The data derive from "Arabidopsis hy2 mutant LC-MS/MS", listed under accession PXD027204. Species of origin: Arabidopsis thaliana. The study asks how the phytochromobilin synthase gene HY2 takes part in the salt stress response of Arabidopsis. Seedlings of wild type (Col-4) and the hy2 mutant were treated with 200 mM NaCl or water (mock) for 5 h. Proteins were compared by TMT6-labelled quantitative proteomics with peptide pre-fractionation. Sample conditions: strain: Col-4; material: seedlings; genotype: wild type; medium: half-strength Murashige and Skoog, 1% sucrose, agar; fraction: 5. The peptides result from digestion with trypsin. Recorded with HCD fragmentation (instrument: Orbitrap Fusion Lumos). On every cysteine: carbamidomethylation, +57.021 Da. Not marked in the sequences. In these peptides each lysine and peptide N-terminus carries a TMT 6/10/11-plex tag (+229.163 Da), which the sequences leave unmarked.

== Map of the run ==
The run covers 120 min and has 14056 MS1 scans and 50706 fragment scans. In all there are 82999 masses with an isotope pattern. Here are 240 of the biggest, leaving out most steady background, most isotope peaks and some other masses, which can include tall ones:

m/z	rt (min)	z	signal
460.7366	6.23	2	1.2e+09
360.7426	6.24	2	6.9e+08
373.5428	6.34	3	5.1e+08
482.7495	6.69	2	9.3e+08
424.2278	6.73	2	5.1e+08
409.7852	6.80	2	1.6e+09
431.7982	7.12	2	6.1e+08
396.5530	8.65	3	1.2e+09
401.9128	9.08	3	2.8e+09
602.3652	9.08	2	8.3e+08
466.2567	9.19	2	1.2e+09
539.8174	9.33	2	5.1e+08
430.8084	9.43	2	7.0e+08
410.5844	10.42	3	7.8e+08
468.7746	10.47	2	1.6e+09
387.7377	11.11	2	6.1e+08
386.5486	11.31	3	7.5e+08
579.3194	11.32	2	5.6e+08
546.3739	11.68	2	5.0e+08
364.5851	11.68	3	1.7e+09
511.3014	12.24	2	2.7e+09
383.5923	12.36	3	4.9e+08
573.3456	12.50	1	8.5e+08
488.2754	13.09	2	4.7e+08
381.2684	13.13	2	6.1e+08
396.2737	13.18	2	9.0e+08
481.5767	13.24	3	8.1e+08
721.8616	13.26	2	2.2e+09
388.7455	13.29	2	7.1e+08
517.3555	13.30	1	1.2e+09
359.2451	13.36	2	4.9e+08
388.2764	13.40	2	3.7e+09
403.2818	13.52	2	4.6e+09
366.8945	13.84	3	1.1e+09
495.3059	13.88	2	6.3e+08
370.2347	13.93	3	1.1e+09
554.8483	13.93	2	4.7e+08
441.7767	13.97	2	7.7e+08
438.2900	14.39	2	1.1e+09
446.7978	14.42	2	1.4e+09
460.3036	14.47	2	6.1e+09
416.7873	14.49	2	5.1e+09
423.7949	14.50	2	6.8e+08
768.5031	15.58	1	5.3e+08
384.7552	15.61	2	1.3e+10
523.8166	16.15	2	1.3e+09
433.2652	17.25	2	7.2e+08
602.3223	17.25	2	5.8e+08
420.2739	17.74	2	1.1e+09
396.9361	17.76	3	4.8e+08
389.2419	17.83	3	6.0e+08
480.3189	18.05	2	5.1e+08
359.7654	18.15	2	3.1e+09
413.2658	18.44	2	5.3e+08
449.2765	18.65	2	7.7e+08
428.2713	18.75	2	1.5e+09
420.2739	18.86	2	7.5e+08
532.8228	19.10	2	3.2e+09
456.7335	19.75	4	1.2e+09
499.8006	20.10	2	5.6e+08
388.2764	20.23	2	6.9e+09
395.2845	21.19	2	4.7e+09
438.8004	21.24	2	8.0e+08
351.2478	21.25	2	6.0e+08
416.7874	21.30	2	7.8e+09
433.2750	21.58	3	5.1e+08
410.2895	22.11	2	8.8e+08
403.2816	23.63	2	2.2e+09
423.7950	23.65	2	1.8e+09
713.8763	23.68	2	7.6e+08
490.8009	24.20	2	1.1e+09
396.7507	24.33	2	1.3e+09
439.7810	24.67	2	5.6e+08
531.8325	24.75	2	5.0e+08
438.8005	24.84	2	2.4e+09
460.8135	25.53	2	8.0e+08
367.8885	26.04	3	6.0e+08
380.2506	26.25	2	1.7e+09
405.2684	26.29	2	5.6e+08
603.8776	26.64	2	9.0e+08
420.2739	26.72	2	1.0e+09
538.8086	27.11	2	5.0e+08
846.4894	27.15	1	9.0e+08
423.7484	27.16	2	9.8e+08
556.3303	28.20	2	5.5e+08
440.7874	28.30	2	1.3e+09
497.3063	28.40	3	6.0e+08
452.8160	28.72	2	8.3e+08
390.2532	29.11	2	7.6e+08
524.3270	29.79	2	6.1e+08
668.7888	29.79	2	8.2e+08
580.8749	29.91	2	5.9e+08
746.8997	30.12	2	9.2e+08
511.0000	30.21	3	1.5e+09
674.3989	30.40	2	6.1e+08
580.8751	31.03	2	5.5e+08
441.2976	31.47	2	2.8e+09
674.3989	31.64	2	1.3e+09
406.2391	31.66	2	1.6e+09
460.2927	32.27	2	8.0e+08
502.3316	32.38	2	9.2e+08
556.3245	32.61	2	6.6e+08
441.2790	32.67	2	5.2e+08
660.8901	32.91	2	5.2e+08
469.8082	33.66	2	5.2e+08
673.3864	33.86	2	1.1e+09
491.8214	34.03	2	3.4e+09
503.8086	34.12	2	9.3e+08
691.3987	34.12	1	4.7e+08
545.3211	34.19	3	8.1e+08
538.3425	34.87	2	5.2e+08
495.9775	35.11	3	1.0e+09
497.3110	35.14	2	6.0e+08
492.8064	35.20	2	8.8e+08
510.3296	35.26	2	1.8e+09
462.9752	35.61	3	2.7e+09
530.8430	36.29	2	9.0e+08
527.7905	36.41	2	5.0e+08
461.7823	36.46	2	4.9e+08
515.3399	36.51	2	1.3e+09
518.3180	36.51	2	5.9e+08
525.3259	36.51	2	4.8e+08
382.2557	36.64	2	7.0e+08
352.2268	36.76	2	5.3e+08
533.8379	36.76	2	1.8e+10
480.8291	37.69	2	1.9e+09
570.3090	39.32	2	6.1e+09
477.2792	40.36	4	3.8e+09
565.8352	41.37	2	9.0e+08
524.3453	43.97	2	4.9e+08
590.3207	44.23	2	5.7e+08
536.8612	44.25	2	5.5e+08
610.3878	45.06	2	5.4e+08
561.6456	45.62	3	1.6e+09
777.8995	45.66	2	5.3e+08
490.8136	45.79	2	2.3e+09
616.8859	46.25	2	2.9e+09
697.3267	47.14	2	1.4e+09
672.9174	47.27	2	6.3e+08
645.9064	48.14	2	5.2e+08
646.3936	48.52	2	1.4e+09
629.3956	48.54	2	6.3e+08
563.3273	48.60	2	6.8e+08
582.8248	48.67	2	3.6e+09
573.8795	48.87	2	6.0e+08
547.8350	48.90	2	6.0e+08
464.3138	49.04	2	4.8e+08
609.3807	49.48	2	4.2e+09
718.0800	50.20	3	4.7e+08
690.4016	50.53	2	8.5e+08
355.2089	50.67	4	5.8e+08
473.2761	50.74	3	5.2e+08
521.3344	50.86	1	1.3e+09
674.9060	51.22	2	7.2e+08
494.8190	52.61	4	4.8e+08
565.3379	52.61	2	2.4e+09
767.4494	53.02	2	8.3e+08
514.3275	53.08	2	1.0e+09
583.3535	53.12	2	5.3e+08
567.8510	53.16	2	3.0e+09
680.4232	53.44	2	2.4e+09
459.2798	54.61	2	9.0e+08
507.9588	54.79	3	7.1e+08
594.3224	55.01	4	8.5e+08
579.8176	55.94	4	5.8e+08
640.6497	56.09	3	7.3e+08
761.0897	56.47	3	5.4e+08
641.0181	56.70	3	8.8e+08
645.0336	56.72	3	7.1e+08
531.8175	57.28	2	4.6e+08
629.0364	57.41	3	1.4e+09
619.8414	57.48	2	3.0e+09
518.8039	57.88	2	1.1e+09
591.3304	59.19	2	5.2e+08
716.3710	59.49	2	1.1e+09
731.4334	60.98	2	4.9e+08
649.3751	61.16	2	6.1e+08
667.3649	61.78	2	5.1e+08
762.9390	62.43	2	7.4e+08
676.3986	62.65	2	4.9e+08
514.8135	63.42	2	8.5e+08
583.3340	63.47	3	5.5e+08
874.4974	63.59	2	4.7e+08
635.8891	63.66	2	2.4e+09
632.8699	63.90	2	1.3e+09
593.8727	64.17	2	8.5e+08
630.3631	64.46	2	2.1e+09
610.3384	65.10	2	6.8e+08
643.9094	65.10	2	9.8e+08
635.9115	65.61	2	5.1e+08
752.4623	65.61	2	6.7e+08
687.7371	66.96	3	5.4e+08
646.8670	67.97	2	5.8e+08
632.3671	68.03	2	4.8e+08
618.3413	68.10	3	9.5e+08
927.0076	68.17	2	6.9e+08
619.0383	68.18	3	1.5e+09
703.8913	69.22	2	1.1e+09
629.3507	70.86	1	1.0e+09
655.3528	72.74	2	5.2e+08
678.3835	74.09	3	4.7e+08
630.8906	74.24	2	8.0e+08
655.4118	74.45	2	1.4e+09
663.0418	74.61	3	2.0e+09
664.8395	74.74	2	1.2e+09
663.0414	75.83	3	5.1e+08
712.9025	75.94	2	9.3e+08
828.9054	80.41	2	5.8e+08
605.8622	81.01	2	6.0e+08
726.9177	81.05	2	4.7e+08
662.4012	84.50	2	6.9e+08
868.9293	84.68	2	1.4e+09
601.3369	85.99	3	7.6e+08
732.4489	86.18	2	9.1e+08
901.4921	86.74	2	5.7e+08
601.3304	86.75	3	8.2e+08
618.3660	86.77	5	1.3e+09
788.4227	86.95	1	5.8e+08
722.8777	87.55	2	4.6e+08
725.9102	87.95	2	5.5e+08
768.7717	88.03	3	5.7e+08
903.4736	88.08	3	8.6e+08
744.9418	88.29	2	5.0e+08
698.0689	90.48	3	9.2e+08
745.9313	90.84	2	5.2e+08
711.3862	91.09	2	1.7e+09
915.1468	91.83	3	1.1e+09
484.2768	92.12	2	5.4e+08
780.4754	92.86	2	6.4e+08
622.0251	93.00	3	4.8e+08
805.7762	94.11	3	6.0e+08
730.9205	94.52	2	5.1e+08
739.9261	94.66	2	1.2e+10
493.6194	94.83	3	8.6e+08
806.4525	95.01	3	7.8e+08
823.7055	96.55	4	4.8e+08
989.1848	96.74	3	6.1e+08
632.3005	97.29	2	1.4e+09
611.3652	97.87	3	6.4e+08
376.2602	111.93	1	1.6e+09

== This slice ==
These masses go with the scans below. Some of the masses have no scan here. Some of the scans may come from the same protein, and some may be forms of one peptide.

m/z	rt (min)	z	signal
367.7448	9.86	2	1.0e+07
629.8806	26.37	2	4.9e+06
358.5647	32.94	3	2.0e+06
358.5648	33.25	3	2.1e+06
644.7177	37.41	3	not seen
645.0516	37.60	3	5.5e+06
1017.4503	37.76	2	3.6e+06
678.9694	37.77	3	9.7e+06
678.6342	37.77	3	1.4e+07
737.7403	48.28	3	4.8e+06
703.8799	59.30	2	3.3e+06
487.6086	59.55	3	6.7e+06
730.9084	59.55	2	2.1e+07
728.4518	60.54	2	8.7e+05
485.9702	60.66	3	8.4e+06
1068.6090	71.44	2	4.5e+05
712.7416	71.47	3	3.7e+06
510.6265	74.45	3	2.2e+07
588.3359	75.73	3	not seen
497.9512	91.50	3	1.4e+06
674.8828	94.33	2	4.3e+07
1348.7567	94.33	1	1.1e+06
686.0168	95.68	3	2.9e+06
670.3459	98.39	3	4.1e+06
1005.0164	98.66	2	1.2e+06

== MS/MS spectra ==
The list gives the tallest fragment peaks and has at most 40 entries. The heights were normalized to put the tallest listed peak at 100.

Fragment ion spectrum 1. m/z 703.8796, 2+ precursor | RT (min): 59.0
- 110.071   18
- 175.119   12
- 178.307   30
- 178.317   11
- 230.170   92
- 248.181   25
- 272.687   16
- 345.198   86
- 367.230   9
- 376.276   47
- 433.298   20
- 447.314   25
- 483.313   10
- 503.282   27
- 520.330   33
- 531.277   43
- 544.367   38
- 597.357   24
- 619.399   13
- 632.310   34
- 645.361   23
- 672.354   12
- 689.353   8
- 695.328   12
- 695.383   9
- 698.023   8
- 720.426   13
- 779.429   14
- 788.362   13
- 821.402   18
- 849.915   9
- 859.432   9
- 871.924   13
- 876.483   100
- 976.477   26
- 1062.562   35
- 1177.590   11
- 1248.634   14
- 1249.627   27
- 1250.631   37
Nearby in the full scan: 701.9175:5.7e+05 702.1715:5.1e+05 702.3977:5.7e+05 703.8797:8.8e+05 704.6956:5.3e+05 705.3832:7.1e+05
Leading candidate: DWPCVSGK (prob. 0.99)
Source protein: Glycoside hydrolase family 19 catalytic domain-containing protein (At4g01700, A0A654FL20)
Peak identities:
376.276 → y1
433.298 → y2
520.330 → y3
619.399 → y4
779.429 → y5
876.483 → y6
1062.562 → y7
345.198 → b1
531.277 → b2
788.362 → b4
503.282 → a2
230.170 → cleaved tag

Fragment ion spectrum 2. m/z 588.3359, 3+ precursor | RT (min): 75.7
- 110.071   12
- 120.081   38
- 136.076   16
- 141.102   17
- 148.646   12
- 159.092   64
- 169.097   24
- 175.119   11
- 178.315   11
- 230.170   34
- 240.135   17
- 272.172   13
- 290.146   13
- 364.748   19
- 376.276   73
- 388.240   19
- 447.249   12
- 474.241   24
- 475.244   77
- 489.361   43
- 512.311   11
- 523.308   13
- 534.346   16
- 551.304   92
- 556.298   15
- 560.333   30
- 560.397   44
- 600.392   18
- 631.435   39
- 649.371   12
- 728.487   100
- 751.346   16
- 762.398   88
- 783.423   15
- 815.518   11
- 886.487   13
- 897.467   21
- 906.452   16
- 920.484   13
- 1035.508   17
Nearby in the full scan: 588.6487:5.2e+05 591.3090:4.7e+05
Leading candidate: SAYPNWSPAAIK (prob. 0.99)
Source protein: Subtilisin-like protease SBT1.2 (SBT1.2, O64495)
Peak identities:
376.276 → y1
489.361 → y2
560.397 → y3
631.435 → y4
728.487 → y5
364.748 → y5 2+
815.518 → y6
388.240 → b2
551.304 → b3
762.398 → b5
1035.508 → b7
523.308 → a3
141.102 → internal-PA-CO
169.097 → internal-PA
240.135 → internal-PAA
136.076 → imm(Y)
159.092 → imm(W)
230.170 → cleaved tag

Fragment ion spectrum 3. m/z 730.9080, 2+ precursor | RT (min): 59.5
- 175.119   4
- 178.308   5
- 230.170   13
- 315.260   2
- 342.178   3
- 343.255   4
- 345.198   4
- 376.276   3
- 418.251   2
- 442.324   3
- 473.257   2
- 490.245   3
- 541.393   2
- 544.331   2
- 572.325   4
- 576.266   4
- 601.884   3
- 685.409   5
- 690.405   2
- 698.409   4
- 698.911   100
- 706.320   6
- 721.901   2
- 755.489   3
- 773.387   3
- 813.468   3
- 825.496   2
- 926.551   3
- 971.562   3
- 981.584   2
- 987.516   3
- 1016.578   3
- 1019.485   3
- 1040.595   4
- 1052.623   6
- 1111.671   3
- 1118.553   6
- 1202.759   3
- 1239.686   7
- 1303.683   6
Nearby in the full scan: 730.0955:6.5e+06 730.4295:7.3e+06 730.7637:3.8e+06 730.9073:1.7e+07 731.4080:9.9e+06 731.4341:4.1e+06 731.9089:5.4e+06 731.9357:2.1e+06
Leading candidate: IVVVDSEMPSR (prob. 0.90)
Source protein: Phospholipase D alpha 1 (PLDALPHA1, Q38882)
Peak identities:
175.119 → y1
490.245 → y4
706.320 → y6
1019.485 → y9
1118.553 → y10
343.255 → b1
442.324 → b2
541.393 → b3
755.489 → b5
971.562 → b7
342.178 → y3-NH3
315.260 → a1
721.901 → prec-H2O 2+
230.170 → cleaved tag

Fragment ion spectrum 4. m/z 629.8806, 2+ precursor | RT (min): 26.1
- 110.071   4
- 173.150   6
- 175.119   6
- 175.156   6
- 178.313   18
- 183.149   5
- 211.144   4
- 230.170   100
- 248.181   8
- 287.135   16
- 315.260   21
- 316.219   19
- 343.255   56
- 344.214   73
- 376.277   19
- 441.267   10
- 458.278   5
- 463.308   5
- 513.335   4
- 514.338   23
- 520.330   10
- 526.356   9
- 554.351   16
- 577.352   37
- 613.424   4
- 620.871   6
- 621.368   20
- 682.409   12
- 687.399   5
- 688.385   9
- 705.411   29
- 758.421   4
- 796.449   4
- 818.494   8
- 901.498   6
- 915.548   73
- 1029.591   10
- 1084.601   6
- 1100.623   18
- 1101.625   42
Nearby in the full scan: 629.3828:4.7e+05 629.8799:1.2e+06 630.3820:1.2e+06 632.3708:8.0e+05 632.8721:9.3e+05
Leading candidate: NPIQGGSK (prob. 0.99)
Source protein: Phospholipase D alpha 1 (PLDALPHA1, Q38882)
Peak identities:
376.277 → y1
463.308 → y2
520.330 → y3
577.352 → y4
705.411 → y5
818.494 → y6
915.548 → y7
458.278 → y7 2+
344.214 → b1
441.267 → b2
554.351 → b3
682.409 → b4
796.449 → b6
687.399 → y5-H2O
688.385 → y5-NH3
316.219 → a1
526.356 → a3
620.871 → prec-H2O 2+
621.368 → prec-NH3 2+
183.149 → internal-PI-CO
211.144 → internal-PI
230.170 → cleaved tag

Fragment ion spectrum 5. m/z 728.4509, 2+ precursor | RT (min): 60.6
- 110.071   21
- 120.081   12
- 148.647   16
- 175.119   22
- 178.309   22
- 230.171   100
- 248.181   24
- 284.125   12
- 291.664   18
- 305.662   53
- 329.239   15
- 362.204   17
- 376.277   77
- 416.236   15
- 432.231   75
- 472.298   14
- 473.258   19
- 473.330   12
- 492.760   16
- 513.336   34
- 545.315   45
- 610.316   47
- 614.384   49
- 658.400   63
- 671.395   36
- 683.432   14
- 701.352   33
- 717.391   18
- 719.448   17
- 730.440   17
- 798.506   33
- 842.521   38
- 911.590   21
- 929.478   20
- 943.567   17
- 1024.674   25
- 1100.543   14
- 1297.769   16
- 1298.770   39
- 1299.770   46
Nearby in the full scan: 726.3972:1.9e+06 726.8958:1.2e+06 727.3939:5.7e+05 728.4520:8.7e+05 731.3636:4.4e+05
Leading candidate: SDILAITHK (prob. 0.99)
Source protein: Subtilisin-like protease SBT1.2 (SBT1.2, O64495)
Peak identities:
376.277 → y1
513.336 → y2
614.384 → y3
798.506 → y5
911.590 → y6
1024.674 → y7
432.231 → b2
545.315 → b3
658.400 → b4
842.521 → b6
943.567 → b7
719.448 → prec-H2O 2+
110.071 → imm(H)
230.171 → cleaved tag

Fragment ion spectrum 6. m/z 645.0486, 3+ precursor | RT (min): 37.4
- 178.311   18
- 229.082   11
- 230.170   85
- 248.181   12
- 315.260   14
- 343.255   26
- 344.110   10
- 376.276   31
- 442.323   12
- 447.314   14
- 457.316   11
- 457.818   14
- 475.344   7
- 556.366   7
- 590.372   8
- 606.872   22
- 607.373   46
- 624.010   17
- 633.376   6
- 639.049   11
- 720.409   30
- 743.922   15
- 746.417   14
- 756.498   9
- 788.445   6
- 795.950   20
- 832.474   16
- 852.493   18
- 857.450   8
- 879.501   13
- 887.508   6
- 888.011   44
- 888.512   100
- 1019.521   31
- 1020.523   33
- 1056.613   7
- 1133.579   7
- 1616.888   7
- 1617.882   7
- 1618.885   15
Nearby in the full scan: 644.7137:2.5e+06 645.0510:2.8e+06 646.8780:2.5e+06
Leading candidate: LVNKPSDSGEAK with an M+1 precursor (prob. 0.90)
Source protein: Serine carboxypeptidase-like 7 (AN1_LOCUS12353, A0A654FB14)
Peak identities:
376.276 → y1
447.314 → y2
633.376 → y4
720.409 → y5
1019.521 → y8
343.255 → b1
442.323 → b2
556.366 → b3
457.316 → b4 2+
606.872 → b7 2+
315.260 → a1
639.049 → prec-NH3 3+
230.170 → cleaved tag
457.818 → b4 2+ 13C
607.373 → b7 2+ 13C
1020.523 → y8 13C

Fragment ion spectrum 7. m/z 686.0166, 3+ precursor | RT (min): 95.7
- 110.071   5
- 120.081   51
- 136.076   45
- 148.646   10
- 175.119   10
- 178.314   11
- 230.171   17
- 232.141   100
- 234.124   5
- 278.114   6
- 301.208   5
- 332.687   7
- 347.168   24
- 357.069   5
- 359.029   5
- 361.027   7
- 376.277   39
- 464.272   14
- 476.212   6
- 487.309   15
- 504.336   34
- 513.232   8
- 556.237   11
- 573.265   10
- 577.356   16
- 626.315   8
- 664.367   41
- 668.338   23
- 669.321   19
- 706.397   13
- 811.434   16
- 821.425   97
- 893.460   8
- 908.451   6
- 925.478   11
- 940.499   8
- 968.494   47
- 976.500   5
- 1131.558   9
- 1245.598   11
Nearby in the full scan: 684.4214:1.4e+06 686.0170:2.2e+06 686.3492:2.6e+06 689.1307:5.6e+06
Leading candidate: AYLEDFYNFCQK (prob. 0.99)
Source protein: V-type proton ATPase subunit d2 (VHA-d2, Q9LHA4)
Peak identities:
376.277 → y1
504.336 → y2
664.367 → y3
332.687 → y3 2+
811.434 → y4
925.478 → y5
301.208 → b1
464.272 → b2
577.356 → b3
706.397 → b4
821.425 → b5
968.494 → b6
1131.558 → b7
1245.598 → b8
487.309 → y2-NH3
908.451 → y5-NH3
940.499 → a6
278.114 → internal-YN
120.081 → imm(F)
136.076 → imm(Y)
230.171 → cleaved tag

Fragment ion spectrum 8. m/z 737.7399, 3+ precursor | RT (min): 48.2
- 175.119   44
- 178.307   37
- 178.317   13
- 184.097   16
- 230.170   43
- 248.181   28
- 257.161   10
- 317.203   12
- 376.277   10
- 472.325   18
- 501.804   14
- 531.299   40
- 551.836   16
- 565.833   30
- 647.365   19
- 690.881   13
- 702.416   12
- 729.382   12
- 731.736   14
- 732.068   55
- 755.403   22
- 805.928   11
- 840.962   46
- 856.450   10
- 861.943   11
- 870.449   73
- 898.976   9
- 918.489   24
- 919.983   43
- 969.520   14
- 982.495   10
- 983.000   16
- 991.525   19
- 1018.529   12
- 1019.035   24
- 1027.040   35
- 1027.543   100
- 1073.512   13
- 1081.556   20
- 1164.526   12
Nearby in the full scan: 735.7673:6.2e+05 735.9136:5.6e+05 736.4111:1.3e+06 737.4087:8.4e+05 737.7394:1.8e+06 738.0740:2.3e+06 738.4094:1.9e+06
Leading candidate: SVDKNQYSETEVVVR (prob. 0.99)
Source protein: Membrane protein of ER body 1 (MEB1, Q8W4P8)
Peak identities:
175.119 → y1
472.325 → y4
702.416 → y6
918.489 → y8
1081.556 → y9
840.962 → y12 2+
317.203 → b1
531.299 → b3
501.804 → b5 2+
565.833 → b6 2+
647.365 → b7 2+
690.881 → b8 2+
755.403 → b9 2+
805.928 → b10 2+
870.449 → b11 2+
919.983 → b12 2+
969.520 → b13 2+
257.161 → y2-NH3
861.943 → b11-NH3 2+
731.736 → prec-H2O 3+
732.068 → prec-NH3 3+
230.170 → cleaved tag

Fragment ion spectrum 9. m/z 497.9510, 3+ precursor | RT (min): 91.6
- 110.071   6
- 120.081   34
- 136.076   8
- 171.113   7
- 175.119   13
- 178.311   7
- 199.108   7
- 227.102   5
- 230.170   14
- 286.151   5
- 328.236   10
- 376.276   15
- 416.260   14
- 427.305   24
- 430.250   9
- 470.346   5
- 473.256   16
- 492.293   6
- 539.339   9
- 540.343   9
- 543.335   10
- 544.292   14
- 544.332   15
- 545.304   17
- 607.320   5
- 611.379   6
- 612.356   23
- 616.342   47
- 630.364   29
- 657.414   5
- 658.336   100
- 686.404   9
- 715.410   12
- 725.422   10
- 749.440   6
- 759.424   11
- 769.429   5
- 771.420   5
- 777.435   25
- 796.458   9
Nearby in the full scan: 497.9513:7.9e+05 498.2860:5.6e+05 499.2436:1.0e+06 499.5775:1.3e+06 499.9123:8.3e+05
Leading candidate: EALSFVAELQR (prob. 0.99)
Source protein: Malate synthase (MLS, Q9LZC3)
Peak identities:
175.119 → y1
416.260 → y3
545.304 → y4
616.342 → y5
715.410 → y6
430.250 → b2
543.335 → b3
630.364 → b4
777.435 → b5
286.151 → y2-NH3
612.356 → b4-H2O
759.424 → b5-H2O
749.440 → a5
171.113 → internal-VA
120.081 → imm(F)
230.170 → cleaved tag

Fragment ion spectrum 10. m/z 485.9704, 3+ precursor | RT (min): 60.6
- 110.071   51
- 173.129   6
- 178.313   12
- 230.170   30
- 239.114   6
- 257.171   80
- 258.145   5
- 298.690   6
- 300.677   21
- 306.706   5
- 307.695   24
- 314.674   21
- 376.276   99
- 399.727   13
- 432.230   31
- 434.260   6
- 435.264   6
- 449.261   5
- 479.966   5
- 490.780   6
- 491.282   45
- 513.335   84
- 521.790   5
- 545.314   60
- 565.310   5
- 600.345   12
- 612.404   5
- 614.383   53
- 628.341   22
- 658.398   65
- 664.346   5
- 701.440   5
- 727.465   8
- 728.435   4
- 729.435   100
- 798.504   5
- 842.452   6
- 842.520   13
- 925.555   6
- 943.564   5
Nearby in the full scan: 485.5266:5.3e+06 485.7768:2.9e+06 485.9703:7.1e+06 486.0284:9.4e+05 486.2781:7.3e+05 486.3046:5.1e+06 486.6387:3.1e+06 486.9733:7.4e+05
Same neutral mass as scan 5, in a different charge state and at about the same time. Recurring here: scan 5's b3, b4, b6, b7, y1, y2, y3 and y5.
Leading candidate: SDILAITHK (prob. 0.99)
Source protein: Subtilisin-like protease SBT1.2 (SBT1.2, O64495)
Peak identities:
376.276 → y1
513.335 → y2
257.171 → y2 2+
614.383 → y3
307.695 → y3 2+
727.465 → y4
798.504 → y5
432.230 → b2
545.314 → b3
658.398 → b4
729.435 → b5
842.520 → b6
943.564 → b7
298.690 → y3-H2O 2+
925.555 → b7-H2O
701.440 → a5
479.966 → prec-H2O 3+
239.114 → internal-TH
110.071 → imm(H)
230.170 → cleaved tag
Probably co-isolated: GFGHIGVTVDDVHK, 4+, precursor 485.53. Ions: b2 434.260, b3 491.282, y3 612.404, b4 628.341, y5 842.452

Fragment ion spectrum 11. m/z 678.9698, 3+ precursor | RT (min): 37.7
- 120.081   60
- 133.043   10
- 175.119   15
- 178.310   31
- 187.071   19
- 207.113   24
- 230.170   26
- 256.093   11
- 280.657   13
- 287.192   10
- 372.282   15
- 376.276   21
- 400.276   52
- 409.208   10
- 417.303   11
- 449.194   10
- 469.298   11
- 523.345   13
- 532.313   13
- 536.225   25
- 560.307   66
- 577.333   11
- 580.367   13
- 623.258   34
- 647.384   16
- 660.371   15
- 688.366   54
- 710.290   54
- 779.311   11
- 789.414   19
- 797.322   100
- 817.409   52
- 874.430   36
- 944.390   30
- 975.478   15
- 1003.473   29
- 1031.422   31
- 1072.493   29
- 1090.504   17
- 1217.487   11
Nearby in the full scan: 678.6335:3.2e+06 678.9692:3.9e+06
Leading candidate: GICQEGESFSSSSCNR with an M+1 precursor (prob. 0.99)
Source protein: Subtilisin-like protease SBT1.2 (SBT1.2, O64495)
Peak identities:
175.119 → y1
449.194 → y3
536.225 → y4
623.258 → y5
710.290 → y6
797.322 → y7
944.390 → y8
1031.422 → y9
1217.487 → y11
287.192 → b1
400.276 → b2
560.307 → b3
688.366 → b4
817.409 → b5
874.430 → b6
1003.473 → b7
1090.504 → b8
779.311 → y7-H2O
1072.493 → b8-H2O
372.282 → a2
532.313 → a3
660.371 → a4
789.414 → a5
975.478 → a7
187.071 → internal-EG
120.081 → imm(F)
133.043 → imm(C(cam))
230.170 → cleaved tag

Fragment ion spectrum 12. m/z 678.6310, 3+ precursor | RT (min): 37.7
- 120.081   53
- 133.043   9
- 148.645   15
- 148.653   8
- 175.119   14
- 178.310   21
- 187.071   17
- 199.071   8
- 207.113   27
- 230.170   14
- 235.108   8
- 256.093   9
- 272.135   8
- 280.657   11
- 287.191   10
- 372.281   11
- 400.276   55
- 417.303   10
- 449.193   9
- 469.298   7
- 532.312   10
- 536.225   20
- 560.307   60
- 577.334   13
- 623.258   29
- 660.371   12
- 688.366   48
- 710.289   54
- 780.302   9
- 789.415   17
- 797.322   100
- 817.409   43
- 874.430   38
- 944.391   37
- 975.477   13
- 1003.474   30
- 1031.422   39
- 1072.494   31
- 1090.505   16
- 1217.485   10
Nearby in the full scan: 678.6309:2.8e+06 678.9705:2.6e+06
Leading candidate: GICQEGESFSSSSCNR (prob. 0.90)
Source protein: Subtilisin-like protease SBT1.2 (SBT1.2, O64495)
Peak identities:
175.119 → y1
449.193 → y3
536.225 → y4
623.258 → y5
710.289 → y6
797.322 → y7
944.391 → y8
1031.422 → y9
1217.485 → y11
287.191 → b1
400.276 → b2
560.307 → b3
688.366 → b4
817.409 → b5
874.430 → b6
1003.474 → b7
1090.505 → b8
272.135 → y2-NH3
780.302 → y7-NH3
1072.494 → b8-H2O
372.281 → a2
532.312 → a3
660.371 → a4
789.415 → a5
975.477 → a7
187.071 → internal-EG
207.113 → internal-SF-CO
235.108 → internal-SF
120.081 → imm(F)
133.043 → imm(C(cam))
230.170 → cleaved tag

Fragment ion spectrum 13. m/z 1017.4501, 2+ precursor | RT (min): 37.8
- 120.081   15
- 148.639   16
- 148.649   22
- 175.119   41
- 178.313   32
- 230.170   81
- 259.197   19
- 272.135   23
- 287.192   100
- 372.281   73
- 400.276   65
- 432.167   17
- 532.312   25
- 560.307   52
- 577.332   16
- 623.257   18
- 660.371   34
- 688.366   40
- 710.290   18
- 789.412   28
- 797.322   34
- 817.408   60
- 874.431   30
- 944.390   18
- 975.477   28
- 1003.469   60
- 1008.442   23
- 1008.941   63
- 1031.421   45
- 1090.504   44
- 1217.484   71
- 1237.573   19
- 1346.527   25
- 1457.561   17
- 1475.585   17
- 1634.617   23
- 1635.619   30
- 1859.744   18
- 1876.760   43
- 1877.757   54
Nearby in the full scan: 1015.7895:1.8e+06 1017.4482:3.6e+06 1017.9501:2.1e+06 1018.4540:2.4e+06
The same neutral mass as scan 12, in a different charge state and at about the same time. The peaks in common include that scan's b8, y1, y5, y6, y7, y8, y9 and y11.
Leading candidate: GICQEGESFSSSSCNR (prob. 0.99)
Source protein: Subtilisin-like protease SBT1.2 (SBT1.2, O64495)
Peak identities:
175.119 → y1
623.257 → y5
710.290 → y6
797.322 → y7
944.390 → y8
1031.421 → y9
1217.484 → y11
1346.527 → y12
1634.617 → y14
287.192 → b1
400.276 → b2
560.307 → b3
688.366 → b4
817.408 → b5
874.431 → b6
1003.469 → b7
1090.504 → b8
1237.573 → b9
272.135 → y2-NH3
432.167 → y3-NH3
1457.561 → y13-NH3
259.197 → a1
372.281 → a2
532.312 → a3
660.371 → a4
789.412 → a5
975.477 → a7
1008.442 → prec-H2O 2+
1008.941 → prec-NH3 2+
120.081 → imm(F)
230.170 → cleaved tag
1635.619 → y14 13C

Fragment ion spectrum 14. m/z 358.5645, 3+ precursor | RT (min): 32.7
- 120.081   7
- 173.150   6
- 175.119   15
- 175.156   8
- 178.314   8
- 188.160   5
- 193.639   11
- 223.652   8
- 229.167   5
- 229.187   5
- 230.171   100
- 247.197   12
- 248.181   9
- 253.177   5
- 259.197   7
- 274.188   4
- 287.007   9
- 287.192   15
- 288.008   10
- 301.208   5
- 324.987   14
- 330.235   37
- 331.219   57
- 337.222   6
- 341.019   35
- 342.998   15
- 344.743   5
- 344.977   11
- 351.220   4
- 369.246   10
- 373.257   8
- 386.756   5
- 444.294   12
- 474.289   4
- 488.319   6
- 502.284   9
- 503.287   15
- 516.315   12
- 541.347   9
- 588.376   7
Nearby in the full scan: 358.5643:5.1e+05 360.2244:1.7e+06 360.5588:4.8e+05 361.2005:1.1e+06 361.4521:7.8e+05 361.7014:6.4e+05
Leading candidate: RFPAVVR (prob. 0.99)
Source protein: Subtilisin-like protease SBT1.2 (SBT1.2, O64495)
Peak identities:
175.119 → y1
274.188 → y2
373.257 → y3
444.294 → y4
541.347 → y5
193.639 → b1 2+
351.220 → b4 2+
516.315 → b2-NH3
120.081 → imm(F)
230.171 → cleaved tag

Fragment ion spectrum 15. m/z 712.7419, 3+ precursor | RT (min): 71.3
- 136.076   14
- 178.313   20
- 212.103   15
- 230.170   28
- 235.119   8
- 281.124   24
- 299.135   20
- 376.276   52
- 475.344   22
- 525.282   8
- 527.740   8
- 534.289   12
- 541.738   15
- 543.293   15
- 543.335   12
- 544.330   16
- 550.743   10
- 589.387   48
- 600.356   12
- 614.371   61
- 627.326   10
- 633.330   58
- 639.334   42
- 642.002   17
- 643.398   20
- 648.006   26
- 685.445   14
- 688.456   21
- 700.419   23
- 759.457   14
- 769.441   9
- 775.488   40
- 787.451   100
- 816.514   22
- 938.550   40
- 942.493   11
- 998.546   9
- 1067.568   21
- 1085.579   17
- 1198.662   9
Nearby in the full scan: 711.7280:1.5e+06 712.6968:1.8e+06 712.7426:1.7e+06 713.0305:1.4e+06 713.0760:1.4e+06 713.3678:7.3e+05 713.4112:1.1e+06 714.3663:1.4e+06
Leading candidate: VTNVGSPNSIYSVNVK (prob. 0.99)
Source protein: Subtilisin-like protease SBT1.2 (SBT1.2, O64495)
Peak identities:
376.276 → y1
475.344 → y2
589.387 → y3
688.456 → y4
775.488 → y5
938.550 → y6
544.330 → b3
643.398 → b4
700.419 → b5
787.451 → b6
998.546 → b8
1085.579 → b9
1198.662 → b10
769.441 → b6-H2O
1067.568 → b9-H2O
759.457 → a6
212.103 → internal-PN
281.124 → internal-SPN-H2O
299.135 → internal-SPN
136.076 → imm(Y)
230.170 → cleaved tag

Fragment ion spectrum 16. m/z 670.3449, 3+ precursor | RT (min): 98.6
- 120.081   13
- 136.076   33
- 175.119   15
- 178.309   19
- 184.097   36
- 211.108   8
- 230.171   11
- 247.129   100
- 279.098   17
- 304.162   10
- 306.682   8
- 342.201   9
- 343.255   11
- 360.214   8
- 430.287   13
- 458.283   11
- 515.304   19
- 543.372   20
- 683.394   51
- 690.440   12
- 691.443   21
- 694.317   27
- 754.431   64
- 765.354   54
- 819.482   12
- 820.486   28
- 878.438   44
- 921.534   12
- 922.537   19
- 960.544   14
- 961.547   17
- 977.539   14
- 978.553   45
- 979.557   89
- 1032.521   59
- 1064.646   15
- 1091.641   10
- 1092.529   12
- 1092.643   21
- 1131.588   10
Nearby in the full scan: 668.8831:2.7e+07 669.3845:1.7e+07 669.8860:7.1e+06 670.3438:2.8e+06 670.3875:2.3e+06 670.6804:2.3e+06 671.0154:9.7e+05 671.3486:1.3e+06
Leading candidate: IDGPAAYDVLANFEER (prob. 0.99)
Source protein: Phospholipase D gamma 1 (PLDGAMMA1, Q9T053) (or a close relative)
Peak identities:
175.119 → y1
304.162 → y2
694.317 → y5
765.354 → y6
878.438 → y7
1092.529 → y9
343.255 → b1
458.283 → b2
515.304 → b3
683.394 → b5
754.431 → b6
1032.521 → b8
1131.588 → b9
430.287 → a2
279.098 → internal-YD
120.081 → imm(F)
136.076 → imm(Y)
230.171 → cleaved tag

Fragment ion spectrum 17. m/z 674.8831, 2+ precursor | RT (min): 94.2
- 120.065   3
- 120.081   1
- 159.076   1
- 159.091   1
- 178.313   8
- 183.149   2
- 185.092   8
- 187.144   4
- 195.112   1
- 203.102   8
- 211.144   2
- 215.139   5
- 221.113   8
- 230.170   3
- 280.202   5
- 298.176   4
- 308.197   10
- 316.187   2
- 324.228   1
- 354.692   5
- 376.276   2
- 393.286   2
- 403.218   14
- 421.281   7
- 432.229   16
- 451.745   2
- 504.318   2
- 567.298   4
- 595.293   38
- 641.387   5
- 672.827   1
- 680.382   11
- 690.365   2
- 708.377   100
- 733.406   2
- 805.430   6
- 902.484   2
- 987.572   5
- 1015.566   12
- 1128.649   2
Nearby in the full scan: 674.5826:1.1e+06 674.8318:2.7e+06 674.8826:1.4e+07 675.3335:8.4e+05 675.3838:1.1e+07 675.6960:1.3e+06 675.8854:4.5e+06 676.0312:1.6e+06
Leading candidate: SDYLPPILTT (prob. 0.99)
Source protein: Phospholipase D alpha 1 (PLDALPHA1, Q38882)
Peak identities:
120.065 → y1
221.113 → y2
641.387 → y6
432.229 → b2
595.293 → b3
708.377 → b4
805.430 → b5
902.484 → b6
1015.566 → b7
1128.649 → b8
203.102 → y2-H2O
316.187 → y3-H2O
690.365 → b4-H2O
567.298 → a3
680.382 → a4
987.572 → a7
183.149 → internal-LP-CO
187.144 → internal-LT-CO
195.112 → internal-PP
211.144 → internal-LP
215.139 → internal-LT
308.197 → internal-LPP
324.228 → internal-PIL
421.281 → internal-LPPI
230.170 → cleaved tag

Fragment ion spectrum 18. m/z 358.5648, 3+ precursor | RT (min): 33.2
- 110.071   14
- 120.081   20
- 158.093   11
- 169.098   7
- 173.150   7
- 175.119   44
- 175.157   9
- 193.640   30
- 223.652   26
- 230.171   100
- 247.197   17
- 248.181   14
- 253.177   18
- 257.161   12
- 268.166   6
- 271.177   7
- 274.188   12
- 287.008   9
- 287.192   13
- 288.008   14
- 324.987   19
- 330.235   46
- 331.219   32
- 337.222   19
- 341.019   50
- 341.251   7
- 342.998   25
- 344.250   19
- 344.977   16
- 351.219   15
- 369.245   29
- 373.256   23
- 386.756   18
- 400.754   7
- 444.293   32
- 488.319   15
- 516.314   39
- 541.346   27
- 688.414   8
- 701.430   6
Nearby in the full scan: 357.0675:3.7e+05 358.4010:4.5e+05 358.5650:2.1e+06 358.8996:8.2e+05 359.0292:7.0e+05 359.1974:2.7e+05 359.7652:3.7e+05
The same precursor as scan 14. The peaks in common include that scan's b1 2+, b4 2+, y1, y2, y3, y4 and y5.
Leading candidate: RFPAVVR (prob. 0.99)
Source protein: Subtilisin-like protease SBT1.2 (SBT1.2, O64495)
Peak identities:
175.119 → y1
274.188 → y2
373.256 → y3
444.293 → y4
541.346 → y5
271.177 → y5 2+
688.414 → y6
193.640 → b1 2+
701.430 → b4
351.219 → b4 2+
400.754 → b5 2+
158.093 → y1-NH3
257.161 → y2-NH3
516.314 → b2-NH3
268.166 → internal-PAV
120.081 → imm(F)
230.171 → cleaved tag

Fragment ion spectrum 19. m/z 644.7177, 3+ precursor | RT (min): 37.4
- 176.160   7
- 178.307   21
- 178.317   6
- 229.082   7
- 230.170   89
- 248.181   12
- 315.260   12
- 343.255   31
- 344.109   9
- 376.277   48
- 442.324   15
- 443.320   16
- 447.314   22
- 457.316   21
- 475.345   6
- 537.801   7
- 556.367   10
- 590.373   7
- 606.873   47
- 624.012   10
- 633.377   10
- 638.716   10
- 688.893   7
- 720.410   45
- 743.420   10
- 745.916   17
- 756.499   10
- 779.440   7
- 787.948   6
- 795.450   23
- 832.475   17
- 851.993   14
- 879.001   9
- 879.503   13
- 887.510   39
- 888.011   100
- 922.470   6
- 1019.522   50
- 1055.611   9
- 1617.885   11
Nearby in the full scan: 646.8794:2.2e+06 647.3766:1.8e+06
Leading candidate: LVNKPSDSGEAK (prob. 0.99)
Source protein: Serine carboxypeptidase-like 7 (AN1_LOCUS12353, A0A654FB14)
Peak identities:
376.277 → y1
447.314 → y2
633.377 → y4
720.410 → y5
922.470 → y7
1019.522 → y8
688.893 → y9 2+
745.916 → y10 2+
795.450 → y11 2+
343.255 → b1
442.324 → b2
556.367 → b3
457.316 → b4 2+
606.873 → b7 2+
743.420 → b10 2+
315.260 → a1
638.716 → prec-H2O 3+
230.170 → cleaved tag

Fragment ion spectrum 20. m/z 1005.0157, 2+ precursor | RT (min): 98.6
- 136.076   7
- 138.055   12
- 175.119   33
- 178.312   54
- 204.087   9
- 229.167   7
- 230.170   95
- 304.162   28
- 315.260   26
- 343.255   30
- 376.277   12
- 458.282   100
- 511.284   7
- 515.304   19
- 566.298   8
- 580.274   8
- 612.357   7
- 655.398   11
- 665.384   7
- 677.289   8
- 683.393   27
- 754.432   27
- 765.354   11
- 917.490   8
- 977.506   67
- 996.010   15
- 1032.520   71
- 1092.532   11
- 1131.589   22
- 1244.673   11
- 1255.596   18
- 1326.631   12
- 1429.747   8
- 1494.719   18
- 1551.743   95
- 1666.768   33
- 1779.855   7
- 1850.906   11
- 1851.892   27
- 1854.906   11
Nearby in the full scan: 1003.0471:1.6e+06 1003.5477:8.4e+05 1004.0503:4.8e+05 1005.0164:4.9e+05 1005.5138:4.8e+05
The same neutral mass as scan 16, in a different charge state and at about the same time. The peaks in common include that scan's b5, b6, b8, b9, y1, y2, y6 and y9.
Leading candidate: IDGPAAYDVLANFEER (prob. 0.99)
Source protein: Phospholipase D gamma 1 (PLDGAMMA1, Q9T053) (or a close relative)
Peak identities:
175.119 → y1
304.162 → y2
580.274 → y4
765.354 → y6
977.506 → y8
1092.532 → y9
1255.596 → y10
1326.631 → y11
1494.719 → y13
1551.743 → y14
1666.768 → y15
343.255 → b1
458.282 → b2
515.304 → b3
612.357 → b4
683.393 → b5
754.432 → b6
917.490 → b7
1032.520 → b8
1131.589 → b9
1244.673 → b10
1429.747 → b12
677.289 → y5-NH3
665.384 → b5-H2O
315.260 → a1
655.398 → a5
996.010 → prec-H2O 2+
136.076 → imm(Y)
230.170 → cleaved tag

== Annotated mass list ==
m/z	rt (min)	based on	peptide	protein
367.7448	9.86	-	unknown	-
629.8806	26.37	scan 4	NPIQGGSK	PLDALPHA1
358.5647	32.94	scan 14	RFPAVVR	SBT1.2
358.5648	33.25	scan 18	RFPAVVR	SBT1.2
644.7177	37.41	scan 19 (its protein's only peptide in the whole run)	LVNKPSDSGEAK	Serine carboxypeptidase-like 7 (A0A654FB14) (rests on one peptide)
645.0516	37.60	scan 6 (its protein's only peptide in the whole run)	LVNKPSDSGEAK with an M+1 precursor	Serine carboxypeptidase-like 7 (A0A654FB14) (rests on one peptide)
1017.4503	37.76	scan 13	GICQEGESFSSSSCNR	SBT1.2
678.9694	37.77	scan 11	GICQEGESFSSSSCNR with an M+1 precursor	SBT1.2
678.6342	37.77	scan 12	GICQEGESFSSSSCNR	SBT1.2
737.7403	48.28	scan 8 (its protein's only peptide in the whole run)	SVDKNQYSETEVVVR	MEB1 (rests on one peptide)
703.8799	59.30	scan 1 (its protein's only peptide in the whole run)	DWPCVSGK	Glycoside hydrolase family 19 catalytic domain-containing protein (A0A654FL20) (rests on one peptide)
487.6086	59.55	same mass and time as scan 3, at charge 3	IVVVDSEMPSR	PLDALPHA1
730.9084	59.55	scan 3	IVVVDSEMPSR	PLDALPHA1
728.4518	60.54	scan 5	SDILAITHK	SBT1.2
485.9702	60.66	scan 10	SDILAITHK	SBT1.2
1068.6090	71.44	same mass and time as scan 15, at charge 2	VTNVGSPNSIYSVNVK	SBT1.2
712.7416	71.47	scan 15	VTNVGSPNSIYSVNVK	SBT1.2
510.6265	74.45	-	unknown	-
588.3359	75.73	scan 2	SAYPNWSPAAIK	SBT1.2
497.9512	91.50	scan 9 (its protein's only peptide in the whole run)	EALSFVAELQR	MLS (rests on one peptide)
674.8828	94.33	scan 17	SDYLPPILTT	PLDALPHA1
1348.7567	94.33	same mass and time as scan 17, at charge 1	SDYLPPILTT	PLDALPHA1
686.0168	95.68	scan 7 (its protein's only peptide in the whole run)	AYLEDFYNFCQK	VHA-d2 (rests on one peptide)
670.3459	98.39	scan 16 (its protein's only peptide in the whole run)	IDGPAAYDVLANFEER	PLDGAMMA1 (or a close relative) (rests on one peptide)
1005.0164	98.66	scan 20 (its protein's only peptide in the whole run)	IDGPAAYDVLANFEER	PLDGAMMA1 (or a close relative) (rests on one peptide)

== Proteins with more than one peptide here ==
- Scans 2, 5, 10, 11, 12, 13, 14, 15 and 18: 5 peptides of Subtilisin-like protease SBT1.2 (SBT1.2, O64495). These scans cover residues 170-185, 350-356, 567-578, 643-651 and 689-704 of its 775 residues.
- Scans 3, 4 and 17: 3 peptides of Phospholipase D alpha 1 (PLDALPHA1, Q38882). These scans cover residues 134-141, 335-345 and 801-810 of its 810 residues.